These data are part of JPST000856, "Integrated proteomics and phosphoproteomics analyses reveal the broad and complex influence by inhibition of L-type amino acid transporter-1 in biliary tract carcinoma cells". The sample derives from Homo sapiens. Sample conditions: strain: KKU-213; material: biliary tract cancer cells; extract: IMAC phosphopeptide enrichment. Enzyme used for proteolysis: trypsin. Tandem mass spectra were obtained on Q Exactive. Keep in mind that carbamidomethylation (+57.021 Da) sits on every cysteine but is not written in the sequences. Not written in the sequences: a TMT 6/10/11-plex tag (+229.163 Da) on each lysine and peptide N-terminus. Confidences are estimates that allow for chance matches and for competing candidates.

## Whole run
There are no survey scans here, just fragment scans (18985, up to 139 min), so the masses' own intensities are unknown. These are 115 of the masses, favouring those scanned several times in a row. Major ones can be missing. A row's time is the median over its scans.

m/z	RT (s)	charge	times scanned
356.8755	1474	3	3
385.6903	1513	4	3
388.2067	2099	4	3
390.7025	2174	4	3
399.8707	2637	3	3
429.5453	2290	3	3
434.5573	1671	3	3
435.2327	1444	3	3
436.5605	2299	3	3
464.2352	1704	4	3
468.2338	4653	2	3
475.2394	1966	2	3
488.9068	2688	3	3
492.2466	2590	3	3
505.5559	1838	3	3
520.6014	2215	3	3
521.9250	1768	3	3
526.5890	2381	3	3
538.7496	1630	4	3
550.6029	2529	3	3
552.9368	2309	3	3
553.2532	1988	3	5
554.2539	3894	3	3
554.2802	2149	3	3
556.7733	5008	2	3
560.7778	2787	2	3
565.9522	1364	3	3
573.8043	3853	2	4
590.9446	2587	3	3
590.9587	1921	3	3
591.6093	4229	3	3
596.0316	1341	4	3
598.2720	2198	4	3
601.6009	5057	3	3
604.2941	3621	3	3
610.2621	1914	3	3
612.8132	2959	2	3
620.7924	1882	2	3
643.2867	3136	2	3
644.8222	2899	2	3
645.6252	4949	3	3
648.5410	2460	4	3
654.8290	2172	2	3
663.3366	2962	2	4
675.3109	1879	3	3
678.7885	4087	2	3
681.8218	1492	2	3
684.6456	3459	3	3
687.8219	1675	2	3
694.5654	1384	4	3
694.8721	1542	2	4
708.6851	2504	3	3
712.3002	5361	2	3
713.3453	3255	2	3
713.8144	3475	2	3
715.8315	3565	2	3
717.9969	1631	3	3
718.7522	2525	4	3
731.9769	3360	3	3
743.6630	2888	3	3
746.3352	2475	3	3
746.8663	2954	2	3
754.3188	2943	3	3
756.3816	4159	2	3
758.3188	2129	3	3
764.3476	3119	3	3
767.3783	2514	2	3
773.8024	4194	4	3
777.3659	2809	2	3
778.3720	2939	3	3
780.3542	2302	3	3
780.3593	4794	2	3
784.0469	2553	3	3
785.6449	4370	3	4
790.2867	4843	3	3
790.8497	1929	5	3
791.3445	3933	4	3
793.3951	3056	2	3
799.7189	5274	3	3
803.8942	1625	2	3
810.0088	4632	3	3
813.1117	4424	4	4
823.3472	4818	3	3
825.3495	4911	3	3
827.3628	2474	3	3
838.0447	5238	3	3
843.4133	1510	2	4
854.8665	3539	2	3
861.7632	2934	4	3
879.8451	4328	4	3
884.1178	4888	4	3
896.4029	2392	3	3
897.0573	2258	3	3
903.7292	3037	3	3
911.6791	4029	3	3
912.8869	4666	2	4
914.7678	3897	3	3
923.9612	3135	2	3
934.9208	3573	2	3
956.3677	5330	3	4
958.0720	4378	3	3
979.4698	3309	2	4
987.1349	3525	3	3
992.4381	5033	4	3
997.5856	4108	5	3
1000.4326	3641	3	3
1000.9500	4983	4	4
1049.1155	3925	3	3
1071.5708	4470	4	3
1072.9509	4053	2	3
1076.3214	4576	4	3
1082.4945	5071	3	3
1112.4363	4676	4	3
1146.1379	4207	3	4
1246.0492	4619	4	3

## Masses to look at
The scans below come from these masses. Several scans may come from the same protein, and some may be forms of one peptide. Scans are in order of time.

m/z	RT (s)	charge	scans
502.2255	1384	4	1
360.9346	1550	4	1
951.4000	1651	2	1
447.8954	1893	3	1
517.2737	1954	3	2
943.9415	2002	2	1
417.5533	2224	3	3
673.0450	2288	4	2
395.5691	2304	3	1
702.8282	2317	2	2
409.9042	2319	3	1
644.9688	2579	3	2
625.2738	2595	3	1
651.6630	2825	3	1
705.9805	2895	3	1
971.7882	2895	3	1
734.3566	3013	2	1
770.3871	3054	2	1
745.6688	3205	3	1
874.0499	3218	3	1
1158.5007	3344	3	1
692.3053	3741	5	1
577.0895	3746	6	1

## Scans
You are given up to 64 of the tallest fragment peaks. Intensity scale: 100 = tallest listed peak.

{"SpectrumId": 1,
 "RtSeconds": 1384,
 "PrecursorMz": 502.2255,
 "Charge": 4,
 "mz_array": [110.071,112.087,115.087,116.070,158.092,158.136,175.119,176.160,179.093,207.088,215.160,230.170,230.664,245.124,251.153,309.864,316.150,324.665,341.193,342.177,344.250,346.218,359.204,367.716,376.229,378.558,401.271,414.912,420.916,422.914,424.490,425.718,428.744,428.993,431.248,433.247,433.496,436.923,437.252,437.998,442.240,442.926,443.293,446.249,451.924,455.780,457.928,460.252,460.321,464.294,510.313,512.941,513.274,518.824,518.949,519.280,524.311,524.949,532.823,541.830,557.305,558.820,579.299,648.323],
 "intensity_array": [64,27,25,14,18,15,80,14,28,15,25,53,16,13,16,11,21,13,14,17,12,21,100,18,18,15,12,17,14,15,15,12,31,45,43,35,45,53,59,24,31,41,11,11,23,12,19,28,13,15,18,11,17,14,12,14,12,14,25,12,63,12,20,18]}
Fragment matches: y3 359.204 | y1 175.119 | immonium H 110.071 | cleaved tag 230.170 | y4-98 442.240 | immonium R-17 112.087 | b5-98^2+ 532.823 | y5-98 579.299 | y1-17 158.092 | b4^2+ 513.274 | y3-17 342.177 | b2^2+ 251.153 | b4-98^2+ 464.294 | y3-18 341.193 | y2-17 245.124
Sequence: RDKS[+79.9663]HS[+79.9663]HT[+79.9663]PSR
Estimated probability: 0.95

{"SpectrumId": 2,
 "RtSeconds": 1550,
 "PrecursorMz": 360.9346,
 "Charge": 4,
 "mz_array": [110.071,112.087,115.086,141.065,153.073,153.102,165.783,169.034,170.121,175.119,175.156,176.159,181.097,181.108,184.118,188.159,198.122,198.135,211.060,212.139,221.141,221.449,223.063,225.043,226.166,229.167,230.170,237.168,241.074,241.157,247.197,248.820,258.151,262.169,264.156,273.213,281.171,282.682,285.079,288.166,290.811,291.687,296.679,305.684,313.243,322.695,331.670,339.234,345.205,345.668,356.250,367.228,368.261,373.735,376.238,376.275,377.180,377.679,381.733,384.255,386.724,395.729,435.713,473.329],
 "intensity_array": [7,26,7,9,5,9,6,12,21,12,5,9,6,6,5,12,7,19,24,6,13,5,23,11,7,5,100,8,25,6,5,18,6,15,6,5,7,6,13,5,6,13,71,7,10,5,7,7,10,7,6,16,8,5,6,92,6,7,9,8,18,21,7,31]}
Fragment matches: cleaved tag 230.170 | y1 376.275 | b3-98^2+ 296.679 | y2 473.329 | immonium R-17 112.087 | b1 367.228 | b2^2+ 262.169 | b4-98^2+ 345.205 | y2^2+ 237.168 | a1 339.234 | immonium H 110.071 | b5-98^2+ 435.713 | b3^2+ 345.668 | b1^2+ 184.118
Sequence: HRS[+79.9663]PT[+79.9663]PK
Estimated probability: 0.99

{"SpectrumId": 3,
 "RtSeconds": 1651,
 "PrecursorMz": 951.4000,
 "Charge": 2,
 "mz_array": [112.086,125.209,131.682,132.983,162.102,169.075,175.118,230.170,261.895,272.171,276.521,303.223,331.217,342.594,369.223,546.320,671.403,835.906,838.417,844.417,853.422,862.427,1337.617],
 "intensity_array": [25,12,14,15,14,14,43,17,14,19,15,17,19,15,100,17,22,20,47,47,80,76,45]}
Fragment matches: y3 369.223 | y1 175.118 | immonium R-17 112.086 | b4 671.403 | y2 272.171 | b1 331.217 | a1 303.223 | cleaved tag 230.170
Sequence: TPSRHSCSGS[+79.9663]S[+79.9663]PPR
Estimated probability: 0.25
Next best: TPSRHSCS[+79.9663]GSS[+79.9663]PPR 0.25; TPSRHS[+79.9663]CSGSS[+79.9663]PPR 0.25

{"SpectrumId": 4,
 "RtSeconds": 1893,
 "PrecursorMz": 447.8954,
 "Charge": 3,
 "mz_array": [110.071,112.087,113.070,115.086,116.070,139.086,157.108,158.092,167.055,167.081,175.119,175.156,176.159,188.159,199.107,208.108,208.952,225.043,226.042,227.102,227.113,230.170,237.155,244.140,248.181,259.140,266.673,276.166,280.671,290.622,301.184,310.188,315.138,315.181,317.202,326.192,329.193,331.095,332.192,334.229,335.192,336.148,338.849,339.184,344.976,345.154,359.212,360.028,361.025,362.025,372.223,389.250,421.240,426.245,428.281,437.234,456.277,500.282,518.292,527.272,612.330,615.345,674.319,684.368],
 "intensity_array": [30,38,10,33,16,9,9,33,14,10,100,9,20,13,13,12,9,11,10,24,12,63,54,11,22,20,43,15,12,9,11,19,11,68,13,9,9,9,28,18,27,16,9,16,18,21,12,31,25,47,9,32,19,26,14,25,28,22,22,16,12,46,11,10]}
Fragment matches: y1 175.119 | b4-98^2+ 315.181 | cleaved tag 230.170 | b2^2+ 237.155 | y5 615.345 | immonium R-17 112.087 | y1-17 158.092 | y3 389.250 | b2-17 456.277 | y4 518.292 | y4-18 500.282 | y2-17 259.140 | y2 276.166 | b1 317.202 | b3^2+ 280.671 | y6-98 684.368 | y1-18 157.108 | y3-17 372.223
Sequence: SRSS[+79.9663]PELTR
Estimated probability: 0.98

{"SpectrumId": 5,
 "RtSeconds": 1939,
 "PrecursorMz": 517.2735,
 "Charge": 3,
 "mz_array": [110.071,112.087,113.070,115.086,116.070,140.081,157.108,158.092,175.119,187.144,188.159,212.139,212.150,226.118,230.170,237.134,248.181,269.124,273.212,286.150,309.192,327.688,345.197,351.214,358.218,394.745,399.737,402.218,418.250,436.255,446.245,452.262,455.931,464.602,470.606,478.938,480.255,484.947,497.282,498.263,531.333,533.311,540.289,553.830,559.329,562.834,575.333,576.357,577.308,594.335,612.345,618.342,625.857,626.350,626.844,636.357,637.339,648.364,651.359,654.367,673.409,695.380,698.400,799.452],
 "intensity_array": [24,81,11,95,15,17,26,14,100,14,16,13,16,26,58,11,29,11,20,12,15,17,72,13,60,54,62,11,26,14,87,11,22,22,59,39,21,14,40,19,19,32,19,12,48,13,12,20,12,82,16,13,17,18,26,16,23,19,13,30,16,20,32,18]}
Fragment matches: y1 175.119 | b2 446.245 | immonium R-17 112.087 | b1 345.197 | b5-98^2+ 399.737 | b4^2+ 358.218 | cleaved tag 230.170 | b3 559.329 | b4-17 698.400 | y5 654.367 | y1-18 157.108 | a2 418.250 | y5-17 637.339 | int PPRE 480.255 | a3 531.333 | y4-17 540.289 | y5^2+ 327.688 | y5-18 636.357 | y1-17 158.092 | int PPR 351.214 | y2-18 286.150
Sequence: DTLRT[+79.9663]PPRER
Estimated probability: 0.99

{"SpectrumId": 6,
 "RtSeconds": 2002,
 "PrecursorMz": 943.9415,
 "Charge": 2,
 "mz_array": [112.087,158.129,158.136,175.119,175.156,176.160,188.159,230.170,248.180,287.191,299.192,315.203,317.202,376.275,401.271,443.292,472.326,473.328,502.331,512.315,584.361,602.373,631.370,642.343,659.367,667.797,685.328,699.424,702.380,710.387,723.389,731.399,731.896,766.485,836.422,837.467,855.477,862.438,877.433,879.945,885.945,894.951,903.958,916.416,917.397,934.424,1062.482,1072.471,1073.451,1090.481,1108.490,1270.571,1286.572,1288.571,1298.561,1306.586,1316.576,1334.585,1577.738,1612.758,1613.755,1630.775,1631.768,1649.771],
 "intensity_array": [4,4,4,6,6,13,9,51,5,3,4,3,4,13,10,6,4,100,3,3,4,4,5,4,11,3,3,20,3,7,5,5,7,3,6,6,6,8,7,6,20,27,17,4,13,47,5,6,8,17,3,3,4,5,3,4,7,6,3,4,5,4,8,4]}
Fragment matches: y2 473.328 | cleaved tag 230.170 | b6 934.424 | parent-98^2+ 894.951 | y4 699.424 | b8-98 1090.481 | b6-17 917.397 | y1 376.275 | b4 659.367 | b10-98 1316.576 | y6-98 855.477 | b2 443.292 | a4 631.370 | immonium R-17 112.087 | b6-18 916.416 | y3-18 584.361 | y3 602.373 | b4-17 642.343 | b1 287.191 | a3 502.331 | b3-18 512.315
Sequence: GRSECDSS[+79.9663]PEPK
Estimated probability: 0.90
Next best: GRSECDS[+79.9663]SPEPK 0.10

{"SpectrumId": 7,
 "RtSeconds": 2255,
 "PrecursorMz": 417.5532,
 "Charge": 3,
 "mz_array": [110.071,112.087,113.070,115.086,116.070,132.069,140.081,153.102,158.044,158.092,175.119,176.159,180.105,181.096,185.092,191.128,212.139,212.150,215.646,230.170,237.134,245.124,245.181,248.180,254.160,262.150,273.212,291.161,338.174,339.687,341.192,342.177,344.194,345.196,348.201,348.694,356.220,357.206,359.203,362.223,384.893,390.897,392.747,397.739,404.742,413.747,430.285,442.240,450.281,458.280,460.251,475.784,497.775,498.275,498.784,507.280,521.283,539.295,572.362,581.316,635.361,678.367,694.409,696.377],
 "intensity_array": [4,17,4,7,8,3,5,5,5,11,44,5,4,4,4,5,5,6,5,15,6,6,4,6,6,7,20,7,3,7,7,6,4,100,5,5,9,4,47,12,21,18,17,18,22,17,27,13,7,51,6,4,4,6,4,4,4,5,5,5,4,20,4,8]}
Fragment matches: b1 345.196 | b2 458.280 | y3 359.203 | y1 175.119 | a2 430.285 | y7-98^2+ 404.742 | parent-98^3+ 384.893 | b5-98^2+ 397.739 | immonium R-17 112.087 | cleaved tag 230.170 | y4-98 442.240 | y1-17 158.092 | b4^2+ 356.220 | y2 262.150 | y3-18 341.192 | y3-17 342.177 | y2-17 245.124 | int PR 254.160 | y6-98^2+ 348.201 | int PS 185.092 | b4-17 694.409 | y3^2+ 180.105
Sequence: DIPRT[+79.9663]PSR
Estimated probability: 0.99

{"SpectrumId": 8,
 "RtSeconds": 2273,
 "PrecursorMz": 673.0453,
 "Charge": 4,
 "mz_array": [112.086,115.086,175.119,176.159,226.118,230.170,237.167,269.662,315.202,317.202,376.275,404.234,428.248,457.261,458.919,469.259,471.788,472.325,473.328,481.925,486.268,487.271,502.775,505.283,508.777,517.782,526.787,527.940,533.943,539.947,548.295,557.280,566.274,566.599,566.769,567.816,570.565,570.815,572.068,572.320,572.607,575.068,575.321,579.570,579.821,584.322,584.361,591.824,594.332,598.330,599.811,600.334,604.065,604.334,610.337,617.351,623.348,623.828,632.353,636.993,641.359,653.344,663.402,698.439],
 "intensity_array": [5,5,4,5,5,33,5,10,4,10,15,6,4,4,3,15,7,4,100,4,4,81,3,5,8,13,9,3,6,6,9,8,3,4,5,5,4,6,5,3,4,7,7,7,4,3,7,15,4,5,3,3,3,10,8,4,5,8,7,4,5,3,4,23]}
Fragment matches: y2 473.328 | b3-18 487.271 | cleaved tag 230.170 | y4 698.439 | y1 376.275 | b1 317.202 | b8-98^2+ 526.787 | y3-17 584.361 | b2 404.234 | int PQ 226.118 | b3 505.283 | immonium R-17 112.086 | y2^2+ 237.167 | b8-18^2+ 566.769 | b6^2+ 428.248 | b4-18 584.322
Sequence: SSTPPRQS[+79.9663]PSRS[+79.9663]S[+79.9663]S[+79.9663]PQPK
Estimated probability: 0.25
Next best: SSTPPRQS[+79.9663]PS[+79.9663]RS[+79.9663]SS[+79.9663]PQPK 0.25; SSTPPRQS[+79.9663]PS[+79.9663]RSS[+79.9663]S[+79.9663]PQPK 0.20; SSTPPRQS[+79.9663]PS[+79.9663]RS[+79.9663]S[+79.9663]SPQPK 0.05

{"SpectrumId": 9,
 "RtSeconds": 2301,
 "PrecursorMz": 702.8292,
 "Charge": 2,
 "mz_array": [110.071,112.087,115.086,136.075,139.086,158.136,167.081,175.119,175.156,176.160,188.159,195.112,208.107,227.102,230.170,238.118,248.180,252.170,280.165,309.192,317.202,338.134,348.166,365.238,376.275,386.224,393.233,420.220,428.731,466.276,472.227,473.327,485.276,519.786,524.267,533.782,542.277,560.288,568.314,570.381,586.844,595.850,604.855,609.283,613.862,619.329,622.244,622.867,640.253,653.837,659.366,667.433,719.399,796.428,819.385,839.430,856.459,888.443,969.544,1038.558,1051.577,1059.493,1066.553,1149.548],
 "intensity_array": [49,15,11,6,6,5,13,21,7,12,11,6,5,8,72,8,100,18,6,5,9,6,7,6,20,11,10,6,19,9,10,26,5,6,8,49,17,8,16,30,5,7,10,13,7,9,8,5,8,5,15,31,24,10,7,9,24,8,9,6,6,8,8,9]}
Fragment matches: cleaved tag 230.170 | y4 667.433 | y3 570.381 | y2 473.327 | y1 376.275 | b2-98 386.224 | b1 317.202 | b4-98 640.253 | parent-98^2+ 653.837
Sequence: SS[+79.9663]SS[+79.9663]PPPK
Estimated probability: 0.50
Next best: SSS[+79.9663]S[+79.9663]PPPK 0.25; SS[+79.9663]S[+79.9663]SPPPK 0.10

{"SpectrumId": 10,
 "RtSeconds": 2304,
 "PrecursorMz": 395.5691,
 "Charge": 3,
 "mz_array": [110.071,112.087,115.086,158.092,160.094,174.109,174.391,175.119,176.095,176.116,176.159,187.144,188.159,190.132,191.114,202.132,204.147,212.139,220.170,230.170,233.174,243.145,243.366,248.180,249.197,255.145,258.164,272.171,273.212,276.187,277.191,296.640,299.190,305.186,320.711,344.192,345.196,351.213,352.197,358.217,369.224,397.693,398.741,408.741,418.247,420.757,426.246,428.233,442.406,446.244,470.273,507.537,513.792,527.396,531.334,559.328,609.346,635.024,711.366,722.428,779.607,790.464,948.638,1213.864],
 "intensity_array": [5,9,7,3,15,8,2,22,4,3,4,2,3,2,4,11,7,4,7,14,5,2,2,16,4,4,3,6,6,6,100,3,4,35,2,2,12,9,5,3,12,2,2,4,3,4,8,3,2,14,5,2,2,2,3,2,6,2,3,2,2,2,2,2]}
Compared with scan 5, the neutral mass is about 365.11 Da lighter. The peaks in common include that scan's b1, b2, b3, b4^2+ and y1.
Fragment matches: y1 175.119 | cleaved tag 230.170 | b2 446.244 | b1 345.196 | y3 369.224 | y3-18 351.213 | immonium R-17 112.087 | y5-17 609.346 | y2 272.171 | y4 470.273 | y3-17 352.197 | y2-17 255.145 | y7^2+ 420.757 | b5^2+ 408.741 | a2 418.247 | a3 531.334 | y1-17 158.092 | b2-18 428.233 | b4^2+ 358.217 | b3 559.328 | y6-17 722.428
Sequence: DTLRTPPR
Estimated probability: 0.99

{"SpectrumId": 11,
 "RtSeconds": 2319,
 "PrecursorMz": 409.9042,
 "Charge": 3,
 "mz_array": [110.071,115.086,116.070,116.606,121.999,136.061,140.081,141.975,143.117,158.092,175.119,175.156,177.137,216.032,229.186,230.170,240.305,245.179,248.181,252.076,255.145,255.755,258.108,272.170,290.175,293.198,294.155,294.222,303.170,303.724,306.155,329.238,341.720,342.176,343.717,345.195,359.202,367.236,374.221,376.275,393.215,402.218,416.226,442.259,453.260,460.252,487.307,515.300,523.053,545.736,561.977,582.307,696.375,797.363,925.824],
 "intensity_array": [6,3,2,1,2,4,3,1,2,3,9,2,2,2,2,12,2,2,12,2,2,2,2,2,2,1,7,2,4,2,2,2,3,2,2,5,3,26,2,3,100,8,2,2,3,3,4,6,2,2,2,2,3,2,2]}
Fragment matches: cleaved tag 230.170 | y1 175.119 | b2 402.218 | b3 515.300 | b1 345.195 | a3 487.307 | y1-17 158.092 | y3 359.202 | y6-17 696.375 | y4 460.252 | y8^2+ 442.259 | y3-17 342.176 | a2 374.221
Sequence: DGLPRTPSR
Estimated probability: 0.85

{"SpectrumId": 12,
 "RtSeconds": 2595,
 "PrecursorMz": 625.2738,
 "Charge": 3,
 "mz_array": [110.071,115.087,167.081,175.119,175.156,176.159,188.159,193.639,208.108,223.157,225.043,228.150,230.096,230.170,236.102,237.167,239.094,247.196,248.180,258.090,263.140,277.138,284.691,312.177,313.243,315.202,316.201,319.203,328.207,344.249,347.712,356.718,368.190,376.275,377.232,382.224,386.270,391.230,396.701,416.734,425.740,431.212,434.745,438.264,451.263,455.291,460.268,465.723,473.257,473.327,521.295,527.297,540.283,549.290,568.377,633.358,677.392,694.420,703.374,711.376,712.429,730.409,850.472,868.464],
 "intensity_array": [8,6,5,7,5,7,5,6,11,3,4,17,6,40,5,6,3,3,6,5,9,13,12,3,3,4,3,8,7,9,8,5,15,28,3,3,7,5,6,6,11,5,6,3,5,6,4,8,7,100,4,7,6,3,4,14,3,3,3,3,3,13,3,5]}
Fragment matches: y2 473.327 | cleaved tag 230.170 | y1 376.275 | b2-98^2+ 228.150 | b4-18^2+ 368.190 | y3 633.358 | y4 730.409 | b2^2+ 277.138 | b3-98^2+ 284.691 | b1 386.270 | b4-98^2+ 328.207 | b5-18^2+ 396.701 | y2^2+ 237.167 | b2-98 455.291 | b1^2+ 193.639 | int PC-28 230.096 | int PC 258.090 | b5-98^2+ 356.718 | b3-98 568.377 | b5-98 712.429
Sequence: RS[+79.9663]LSGS[+79.9663]S[+79.9663]PCPK
Estimated probability: 0.75
Next best: RS[+79.9663]LS[+79.9663]GSS[+79.9663]PCPK 0.15; RS[+79.9663]LS[+79.9663]GS[+79.9663]SPCPK 0.05

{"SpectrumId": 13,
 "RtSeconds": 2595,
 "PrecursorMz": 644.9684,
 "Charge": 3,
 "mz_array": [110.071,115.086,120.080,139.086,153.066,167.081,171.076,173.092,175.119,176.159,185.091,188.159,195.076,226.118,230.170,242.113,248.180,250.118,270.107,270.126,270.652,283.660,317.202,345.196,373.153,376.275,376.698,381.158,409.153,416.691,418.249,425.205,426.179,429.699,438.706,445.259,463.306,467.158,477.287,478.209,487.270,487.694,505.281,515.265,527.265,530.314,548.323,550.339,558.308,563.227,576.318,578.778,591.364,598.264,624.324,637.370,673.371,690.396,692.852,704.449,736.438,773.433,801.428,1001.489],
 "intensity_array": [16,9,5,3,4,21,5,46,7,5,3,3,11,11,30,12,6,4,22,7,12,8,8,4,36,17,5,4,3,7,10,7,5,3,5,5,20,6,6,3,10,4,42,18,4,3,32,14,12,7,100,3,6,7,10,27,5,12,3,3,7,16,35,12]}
Fragment matches: cleaved tag 230.170 | y2 463.306 | y1 376.275 | immonium H 110.071 | y3 591.364 | b2 445.259 | y4 704.449
Sequence: QSHS[+79.9663]ES[+79.9663]PSLQSK
Estimated probability: 0.60
Next best: QSHSES[+79.9663]PS[+79.9663]LQSK 0.15; QSHS[+79.9663]ESPS[+79.9663]LQSK 0.10

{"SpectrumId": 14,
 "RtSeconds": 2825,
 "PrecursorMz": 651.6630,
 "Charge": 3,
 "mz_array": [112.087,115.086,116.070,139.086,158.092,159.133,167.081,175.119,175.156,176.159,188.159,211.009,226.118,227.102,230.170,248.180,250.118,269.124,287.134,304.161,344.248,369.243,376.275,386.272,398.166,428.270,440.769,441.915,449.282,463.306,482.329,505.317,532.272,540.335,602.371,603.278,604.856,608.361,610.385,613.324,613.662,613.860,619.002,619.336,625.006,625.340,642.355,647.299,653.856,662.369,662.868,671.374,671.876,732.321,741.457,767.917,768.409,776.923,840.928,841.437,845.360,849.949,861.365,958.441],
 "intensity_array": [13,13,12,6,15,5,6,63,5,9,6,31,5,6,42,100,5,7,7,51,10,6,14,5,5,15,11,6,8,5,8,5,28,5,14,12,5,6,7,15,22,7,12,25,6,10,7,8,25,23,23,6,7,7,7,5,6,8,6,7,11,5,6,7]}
Fragment matches: y1 175.119 | y2 304.161 | cleaved tag 230.170 | y4 532.272 | parent-98^3+ isotope 619.336 | b9-98^2+ isotope 662.868 | b9-98^2+ 662.369 | y1-17 158.092 | immonium R-17 112.087 | parent-98^3+ 619.002 | b5-17^2+ 440.769 | y7-98 845.360 | b5^2+ 449.282 | b2-17 482.329 | y5 647.299 | y8-98 958.441 | b4 741.457 | y2-17 287.134 | b3-17 610.385 | b7-98^2+ 540.335 | b1 386.272 | b8-98^2+ 604.856
Sequence: RLQNRIS[+79.9663]EDVEER
Estimated probability: 0.99

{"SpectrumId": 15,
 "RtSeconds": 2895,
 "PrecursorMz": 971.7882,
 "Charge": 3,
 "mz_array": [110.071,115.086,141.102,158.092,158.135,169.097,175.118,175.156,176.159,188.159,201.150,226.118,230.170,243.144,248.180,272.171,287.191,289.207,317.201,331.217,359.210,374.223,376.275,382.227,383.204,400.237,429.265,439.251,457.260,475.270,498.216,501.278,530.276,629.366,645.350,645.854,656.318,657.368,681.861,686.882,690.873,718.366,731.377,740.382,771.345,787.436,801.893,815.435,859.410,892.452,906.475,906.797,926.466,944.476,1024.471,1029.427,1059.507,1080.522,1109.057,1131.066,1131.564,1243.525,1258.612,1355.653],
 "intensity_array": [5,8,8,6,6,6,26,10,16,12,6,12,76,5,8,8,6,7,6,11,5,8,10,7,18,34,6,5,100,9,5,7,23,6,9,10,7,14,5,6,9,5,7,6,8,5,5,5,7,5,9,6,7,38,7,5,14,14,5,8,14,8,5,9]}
Fragment matches: b3-18 457.260 | cleaved tag 230.170 | y8 944.476 | y1 175.118 | y3-17 383.204 | y9 1059.507 | int PQ 226.118 | y12 1355.653 | b3 475.270 | b2 374.223 | a1 289.207 | y4 501.278 | y8-18 926.466 | y1-17 158.092 | b1 317.201 | y7 815.435 | y11 1258.612
Sequence: SGTPPRQGS[+79.9663]IT[+79.9663]SPQAN[+0.9840]EQSVTPQR
Estimated probability: 0.90

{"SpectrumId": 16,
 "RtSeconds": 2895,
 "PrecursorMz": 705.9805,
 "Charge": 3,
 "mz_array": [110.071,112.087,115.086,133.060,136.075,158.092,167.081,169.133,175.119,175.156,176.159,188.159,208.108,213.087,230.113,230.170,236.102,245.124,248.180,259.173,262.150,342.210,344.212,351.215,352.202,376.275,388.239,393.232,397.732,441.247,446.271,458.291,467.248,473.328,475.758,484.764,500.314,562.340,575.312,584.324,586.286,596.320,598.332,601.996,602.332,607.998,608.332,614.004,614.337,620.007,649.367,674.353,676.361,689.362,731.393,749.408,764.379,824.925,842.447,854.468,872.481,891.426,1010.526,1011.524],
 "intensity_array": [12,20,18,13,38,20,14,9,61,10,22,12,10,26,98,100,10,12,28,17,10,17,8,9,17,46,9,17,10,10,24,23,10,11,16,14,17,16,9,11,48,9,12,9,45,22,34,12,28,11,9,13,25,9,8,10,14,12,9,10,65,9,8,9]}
Fragment matches: cleaved tag 230.170 | y8 872.481 | y1 175.119 | y6 676.361 | y4 446.271 | y1-17 158.092 | immonium R-17 112.087 | b3 500.314 | y2-17 245.124 | y8-18 854.468 | y2 262.150 | y5 575.312 | b2 344.212
Sequence: GGRS[+79.9663]RSS[+79.9663]S[+79.9663]PVTELASR
Estimated probability: 0.35
Next best: GGRSRS[+79.9663]S[+79.9663]S[+79.9663]PVTELASR 0.30; GGRS[+79.9663]RS[+79.9663]SS[+79.9663]PVTELASR 0.30

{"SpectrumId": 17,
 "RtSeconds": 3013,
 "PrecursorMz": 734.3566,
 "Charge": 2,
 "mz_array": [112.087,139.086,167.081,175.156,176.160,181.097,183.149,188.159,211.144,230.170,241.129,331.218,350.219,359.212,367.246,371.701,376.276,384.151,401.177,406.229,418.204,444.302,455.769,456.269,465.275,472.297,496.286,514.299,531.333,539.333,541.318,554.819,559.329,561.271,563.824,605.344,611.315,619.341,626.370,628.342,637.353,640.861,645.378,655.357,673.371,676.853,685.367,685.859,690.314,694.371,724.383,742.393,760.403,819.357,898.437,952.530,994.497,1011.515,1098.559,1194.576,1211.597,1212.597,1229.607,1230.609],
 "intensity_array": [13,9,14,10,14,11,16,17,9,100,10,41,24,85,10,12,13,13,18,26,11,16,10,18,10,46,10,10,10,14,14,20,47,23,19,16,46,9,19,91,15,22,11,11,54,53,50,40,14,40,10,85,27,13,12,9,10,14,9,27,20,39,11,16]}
Fragment matches: cleaved tag 230.170 | y5 628.342 | b5-98 742.393 | b1 359.212 | b4 673.371 | parent-98^2+ 685.367 | b3 559.329 | b2 472.297 | y5-17 611.315 | a1 331.218 | b8-98^2+ 554.819 | y3-17 401.177 | int PL-28 183.149 | a2 444.302 | y9-98 1011.515 | b3-18 541.318 | immonium R-17 112.087 | y8-98 898.437 | b4-18 655.357 | a4 645.378 | y3 418.204 | int PLR 367.246 | a3 531.333 | int PLRE 496.286 | b9-98^2+ 619.341 | b7-98 952.530 | int PL 211.144
Sequence: ELSNS[+79.9663]PLREN
Estimated probability: 0.99

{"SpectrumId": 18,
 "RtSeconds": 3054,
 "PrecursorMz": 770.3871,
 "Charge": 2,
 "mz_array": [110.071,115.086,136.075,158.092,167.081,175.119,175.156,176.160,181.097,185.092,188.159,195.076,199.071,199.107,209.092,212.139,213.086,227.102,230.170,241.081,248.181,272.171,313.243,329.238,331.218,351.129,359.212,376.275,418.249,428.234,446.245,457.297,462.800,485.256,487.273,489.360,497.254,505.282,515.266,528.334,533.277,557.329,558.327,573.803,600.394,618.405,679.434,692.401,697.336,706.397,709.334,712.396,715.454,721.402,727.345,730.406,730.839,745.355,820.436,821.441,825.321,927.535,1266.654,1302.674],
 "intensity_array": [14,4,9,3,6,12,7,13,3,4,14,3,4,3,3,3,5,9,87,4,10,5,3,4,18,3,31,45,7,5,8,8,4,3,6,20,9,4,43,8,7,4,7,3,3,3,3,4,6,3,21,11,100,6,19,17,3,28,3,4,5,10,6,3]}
Fragment matches: y4 715.454 | cleaved tag 230.170 | y1 376.275 | b3-98 515.266 | b1 359.212 | y2 489.360 | b5-98 727.345 | a1 331.218 | y6 927.535 | int PE 227.102 | b2 446.245 | a2 418.249 | parent-98^2+ 721.402 | int PD 213.086 | b5 825.321 | b2-18 428.234 | int PD-28 185.092 | y3 618.405 | int PE-28 199.107 | int PE-18 209.092 | y3-18 600.394
Sequence: ESS[+79.9663]PDPELK
Estimated probability: 0.98

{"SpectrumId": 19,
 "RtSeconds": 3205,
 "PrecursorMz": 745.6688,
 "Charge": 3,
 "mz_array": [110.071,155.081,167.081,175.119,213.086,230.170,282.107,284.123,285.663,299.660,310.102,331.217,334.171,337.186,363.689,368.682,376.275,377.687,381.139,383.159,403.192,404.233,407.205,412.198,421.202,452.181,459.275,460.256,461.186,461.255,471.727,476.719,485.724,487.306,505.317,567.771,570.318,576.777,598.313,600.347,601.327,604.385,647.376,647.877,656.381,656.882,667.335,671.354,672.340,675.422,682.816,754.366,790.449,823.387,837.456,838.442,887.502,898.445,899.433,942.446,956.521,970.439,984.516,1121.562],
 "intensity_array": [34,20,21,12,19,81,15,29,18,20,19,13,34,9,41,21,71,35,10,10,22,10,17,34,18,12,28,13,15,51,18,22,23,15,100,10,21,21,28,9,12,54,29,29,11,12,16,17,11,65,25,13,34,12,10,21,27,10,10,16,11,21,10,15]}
Fragment matches: y2 505.317 | cleaved tag 230.170 | y1 376.275 | y4 675.422 | y3 604.385 | b3 461.255 | b6-98^2+ 377.687 | immonium H 110.071 | b5-98^2+ 334.171 | y5 790.449 | int PDA 284.123 | b4 598.313 | y6 887.502 | b8-98^2+ 485.724 | a4 570.318 | b8-98 970.439 | b4^2+ 299.660 | int PD 213.086 | b7-98^2+ 421.202 | b5-98 667.335 | b7-18^2+ 461.186 | y2-18 487.306 | b6-98 754.366 | y7-98 956.521 | b2 404.233 | b5^2+ 383.159
Sequence: SSGHS[+79.9663]SSELS[+79.9663]PDAVEK
Estimated probability: 0.98

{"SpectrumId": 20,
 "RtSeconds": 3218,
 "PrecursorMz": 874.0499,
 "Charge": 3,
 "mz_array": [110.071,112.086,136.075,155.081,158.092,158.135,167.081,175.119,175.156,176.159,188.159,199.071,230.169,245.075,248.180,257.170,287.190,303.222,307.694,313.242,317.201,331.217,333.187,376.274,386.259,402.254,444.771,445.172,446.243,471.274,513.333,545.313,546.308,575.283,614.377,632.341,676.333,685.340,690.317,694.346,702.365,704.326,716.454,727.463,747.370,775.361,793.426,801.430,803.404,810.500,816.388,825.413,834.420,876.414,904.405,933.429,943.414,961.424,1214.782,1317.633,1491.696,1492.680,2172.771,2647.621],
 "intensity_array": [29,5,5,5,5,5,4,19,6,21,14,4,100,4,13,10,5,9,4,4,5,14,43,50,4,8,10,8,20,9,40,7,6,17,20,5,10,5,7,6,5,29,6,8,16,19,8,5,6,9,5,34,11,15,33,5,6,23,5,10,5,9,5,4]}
Fragment matches: cleaved tag 230.169 | y1 376.274 | y2 513.333 | b6 904.405 | immonium H 110.071 | b4 704.326 | b7 961.424 | y3 614.377 | b2 446.243 | b5 775.361 | b3 575.283 | a5 747.370 | a6 876.414 | b1 331.217 | y2^2+ 257.170 | a4 676.333 | y5-64 810.500 | a1 303.222 | y4 727.463 | b7-18 943.414 | a7 933.429 | immonium Y 136.075 | y3^2+ 307.694
Sequence: TDEEAEGPYS[+79.9663]DNEM[+15.9949]LTHK
Estimated probability: 0.65
Next best: TDEEAEGPY[+79.9663]SDNEM[+15.9949]LTHK 0.25

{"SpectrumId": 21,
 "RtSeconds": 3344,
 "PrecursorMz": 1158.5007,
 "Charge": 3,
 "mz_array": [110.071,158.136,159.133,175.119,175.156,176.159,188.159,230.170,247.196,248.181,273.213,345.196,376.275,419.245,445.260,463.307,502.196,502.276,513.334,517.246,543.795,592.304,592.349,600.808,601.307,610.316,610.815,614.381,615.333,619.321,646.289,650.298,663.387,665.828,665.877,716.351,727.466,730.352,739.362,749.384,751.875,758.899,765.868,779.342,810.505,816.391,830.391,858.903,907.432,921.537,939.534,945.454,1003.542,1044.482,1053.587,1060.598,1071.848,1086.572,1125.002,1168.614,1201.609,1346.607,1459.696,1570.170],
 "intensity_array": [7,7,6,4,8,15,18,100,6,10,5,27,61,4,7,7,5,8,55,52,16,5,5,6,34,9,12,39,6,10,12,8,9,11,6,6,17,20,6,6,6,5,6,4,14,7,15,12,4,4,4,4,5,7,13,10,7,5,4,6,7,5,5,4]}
Fragment matches: cleaved tag 230.170 | y1 376.275 | y2 513.334 | b3 517.246 | y3 614.381 | b7-98^2+ 601.307 | b1 345.196 | b9-98^2+ 730.352 | y4 727.466 | b6-98^2+ 543.795 | b11-98^2+ 830.391 | y5-64 810.505 | y7-64 1053.587 | b12-98^2+ 858.903 | b4 646.289 | b8-98^2+ 665.828 | b5^2+ 502.276 | b7^2+ 650.298 | immonium H 110.071 | b7-98 1201.609 | b10-98^2+ 765.868 | y8-64 1168.614 | b6-98 1086.572 | b9-98 1459.696 | b5 1003.542 | b9^2+ 779.342 | b13-98^2+ 907.432
Sequence: DGDEKT[+79.9663]DEEAEGPYS[+79.9663]DNEM[+15.9949]LTHK
Estimated probability: 0.55
Next best: DGDEKT[+79.9663]DEEAEGPY[+79.9663]SDNEM[+15.9949]LTHK 0.40

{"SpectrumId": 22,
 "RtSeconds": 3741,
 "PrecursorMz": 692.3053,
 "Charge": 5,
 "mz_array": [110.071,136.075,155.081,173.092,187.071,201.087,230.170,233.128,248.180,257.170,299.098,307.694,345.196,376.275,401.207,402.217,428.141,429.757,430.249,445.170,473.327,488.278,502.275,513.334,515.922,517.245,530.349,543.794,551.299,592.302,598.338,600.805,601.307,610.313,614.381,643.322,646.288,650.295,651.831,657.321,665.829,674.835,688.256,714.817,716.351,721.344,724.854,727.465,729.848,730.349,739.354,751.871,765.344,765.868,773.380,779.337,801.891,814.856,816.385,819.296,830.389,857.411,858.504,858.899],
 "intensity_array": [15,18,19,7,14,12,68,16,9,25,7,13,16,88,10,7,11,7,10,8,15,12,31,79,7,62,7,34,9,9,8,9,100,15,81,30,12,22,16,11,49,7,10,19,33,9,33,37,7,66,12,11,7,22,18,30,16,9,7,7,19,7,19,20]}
Fragment matches: b7-98^2+ 601.307 | y1 376.275 | y3 614.381 | y2 513.334 | cleaved tag 230.170 | b9-98^2+ 730.349 | b3 517.245 | b8-98^2+ 665.829 | y4 727.465 | b6-98^2+ 543.794 | y10-98^2+ 724.854 | b5^2+ 502.275 | b9^2+ 779.337 | y9-98^2+ 643.322 | y2^2+ 257.170 | b10-98^2+ 765.868 | b7^2+ 650.295 | b12-98^2+ 858.899 | b8^2+ 714.817 | b11-98^2+ 830.389 | int GP 155.081 | y5 858.504 | y11-98^2+ 773.380 | immonium Y 136.075 | b1 345.196 | y12-98^2+ 801.891 | immonium H 110.071 | int EG 187.071 | y3^2+ 307.694 | b4 646.288 | int EA 201.087 | y7^2+ 551.299 | b10^2+ 814.856 | int EA-28 173.092 | y5^2+ 429.757 | b2 402.217
Sequence: DGDEKT[+79.9663]DEEAEGPYS[+79.9663]DNEMLTHK
Estimated probability: 0.99

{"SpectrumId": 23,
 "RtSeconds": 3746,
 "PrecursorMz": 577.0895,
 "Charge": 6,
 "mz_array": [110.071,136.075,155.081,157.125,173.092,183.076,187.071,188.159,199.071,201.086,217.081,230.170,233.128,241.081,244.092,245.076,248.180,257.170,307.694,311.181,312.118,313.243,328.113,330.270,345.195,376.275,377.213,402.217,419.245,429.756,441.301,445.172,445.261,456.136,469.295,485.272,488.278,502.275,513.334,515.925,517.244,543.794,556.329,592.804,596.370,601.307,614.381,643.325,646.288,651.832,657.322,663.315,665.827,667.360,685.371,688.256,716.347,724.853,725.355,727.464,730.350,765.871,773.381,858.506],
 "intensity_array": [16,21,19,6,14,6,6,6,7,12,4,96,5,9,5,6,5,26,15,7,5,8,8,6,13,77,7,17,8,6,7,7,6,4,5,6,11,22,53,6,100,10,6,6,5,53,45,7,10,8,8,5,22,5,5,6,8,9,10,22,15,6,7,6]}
Same neutral mass as scan 22, at another charge and at about the same time. Shared peaks include scan 22's y1, y2, y2^2+, y3, y3^2+, y4, y5 and y5^2+.
Fragment matches: b3 517.244 | cleaved tag 230.170 | y1 376.275 | y2 513.334 | b7-98^2+ 601.307 | y3 614.381 | y2^2+ 257.170 | b8-98^2+ 665.827 | y4 727.464 | b5^2+ 502.275 | immonium Y 136.075 | int GP 155.081 | b2 402.217 | immonium H 110.071 | y3^2+ 307.694 | b9-98^2+ 730.350 | int EA-28 173.092 | b1 345.195 | int EA 201.086 | b4 646.288 | y10-98^2+ isotope 725.355 | b6-98^2+ 543.794 | y10-98^2+ 724.853 | y11-98^2+ 773.381 | y9-98^2+ 643.325 | int EA-18 183.076 | y6-18^2+ 485.272 | int EG 187.071 | b10-98^2+ 765.871 | y5 858.506 | y5^2+ 429.756 | int DE 245.076 | int NE 244.092 | y3-18 596.370 | int DE-28 217.081
Sequence: DGDEKT[+79.9663]DEEAEGPYS[+79.9663]DNEMLTHK
Estimated probability: 0.98

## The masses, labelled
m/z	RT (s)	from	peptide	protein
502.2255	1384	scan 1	RDKS[+79.9663]HS[+79.9663]HT[+79.9663]PSR	SRRM2
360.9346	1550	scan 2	HRS[+79.9663]PT[+79.9663]PK	SRRM2
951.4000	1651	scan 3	TPSRHSCSGS[+79.9663]S[+79.9663]PPR (only a guess)	SRRM2, if the peptide is right
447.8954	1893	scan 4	SRSS[+79.9663]PELTR	SRRM2
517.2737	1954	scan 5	DTLRT[+79.9663]PPRER	SRRM2
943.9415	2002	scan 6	GRSECDSS[+79.9663]PEPK (site uncertain)	SRRM2
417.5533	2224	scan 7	DIPRT[+79.9663]PSR	SRRM2
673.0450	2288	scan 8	SSTPPRQS[+79.9663]PSRS[+79.9663]S[+79.9663]S[+79.9663]PQPK (only a guess)	SRRM2, if the peptide is right
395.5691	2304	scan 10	DTLRTPPR	SRRM2
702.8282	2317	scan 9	SS[+79.9663]SS[+79.9663]PPPK (site uncertain)	SRRM2
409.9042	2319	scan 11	DGLPRTPSR	SRRM2
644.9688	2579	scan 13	QSHS[+79.9663]ES[+79.9663]PSLQSK (site uncertain)	SRRM2
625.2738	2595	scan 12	RS[+79.9663]LSGS[+79.9663]S[+79.9663]PCPK (site uncertain)	SRRM2
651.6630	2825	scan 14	RLQNRIS[+79.9663]EDVEER	MFAP1
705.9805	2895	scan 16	GGRS[+79.9663]RSS[+79.9663]S[+79.9663]PVTELASR (site uncertain)	SRRM2
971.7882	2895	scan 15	SGTPPRQGS[+79.9663]IT[+79.9663]SPQAN[+0.9840]EQSVTPQR	SRRM2
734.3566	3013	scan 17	ELSNS[+79.9663]PLREN	SRRM2
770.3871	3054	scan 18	ESS[+79.9663]PDPELK	SRRM2
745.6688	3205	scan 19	SSGHS[+79.9663]SSELS[+79.9663]PDAVEK	SRRM2
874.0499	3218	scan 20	TDEEAEGPYS[+79.9663]DNEM[+15.9949]LTHK (site uncertain)	REEP3
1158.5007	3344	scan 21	DGDEKT[+79.9663]DEEAEGPYS[+79.9663]DNEM[+15.9949]LTHK (site uncertain)	REEP3
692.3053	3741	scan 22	DGDEKT[+79.9663]DEEAEGPYS[+79.9663]DNEMLTHK	REEP3
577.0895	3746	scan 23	DGDEKT[+79.9663]DEEAEGPYS[+79.9663]DNEMLTHK	REEP3

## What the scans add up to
- Scans 1, 2, 4, 5, 6, 7, 9, 10, 11, 12, 13, 15, 16, 17, 18 and 19: 16 peptides of Serine/arginine repetitive matrix protein 2 (SRRM2, Q9UQ35). These scans cover residues 229-235, 469-479, 777-787, 817-824, 846-869, 874-882, 1078-1089, 1096-1111, 1204-1213, 1316-1325, 1378-1393, 1429-1437, 1468-1487 and 1691-1699 of its 2752 residues. Scans 3 and 8 may belong here too.
- Scans 20, 21, 22 and 23: 2 peptides of Receptor expression-enhancing protein 3 (REEP3, Q6NUK4). These scans cover residues 196-218 of its 255 residues.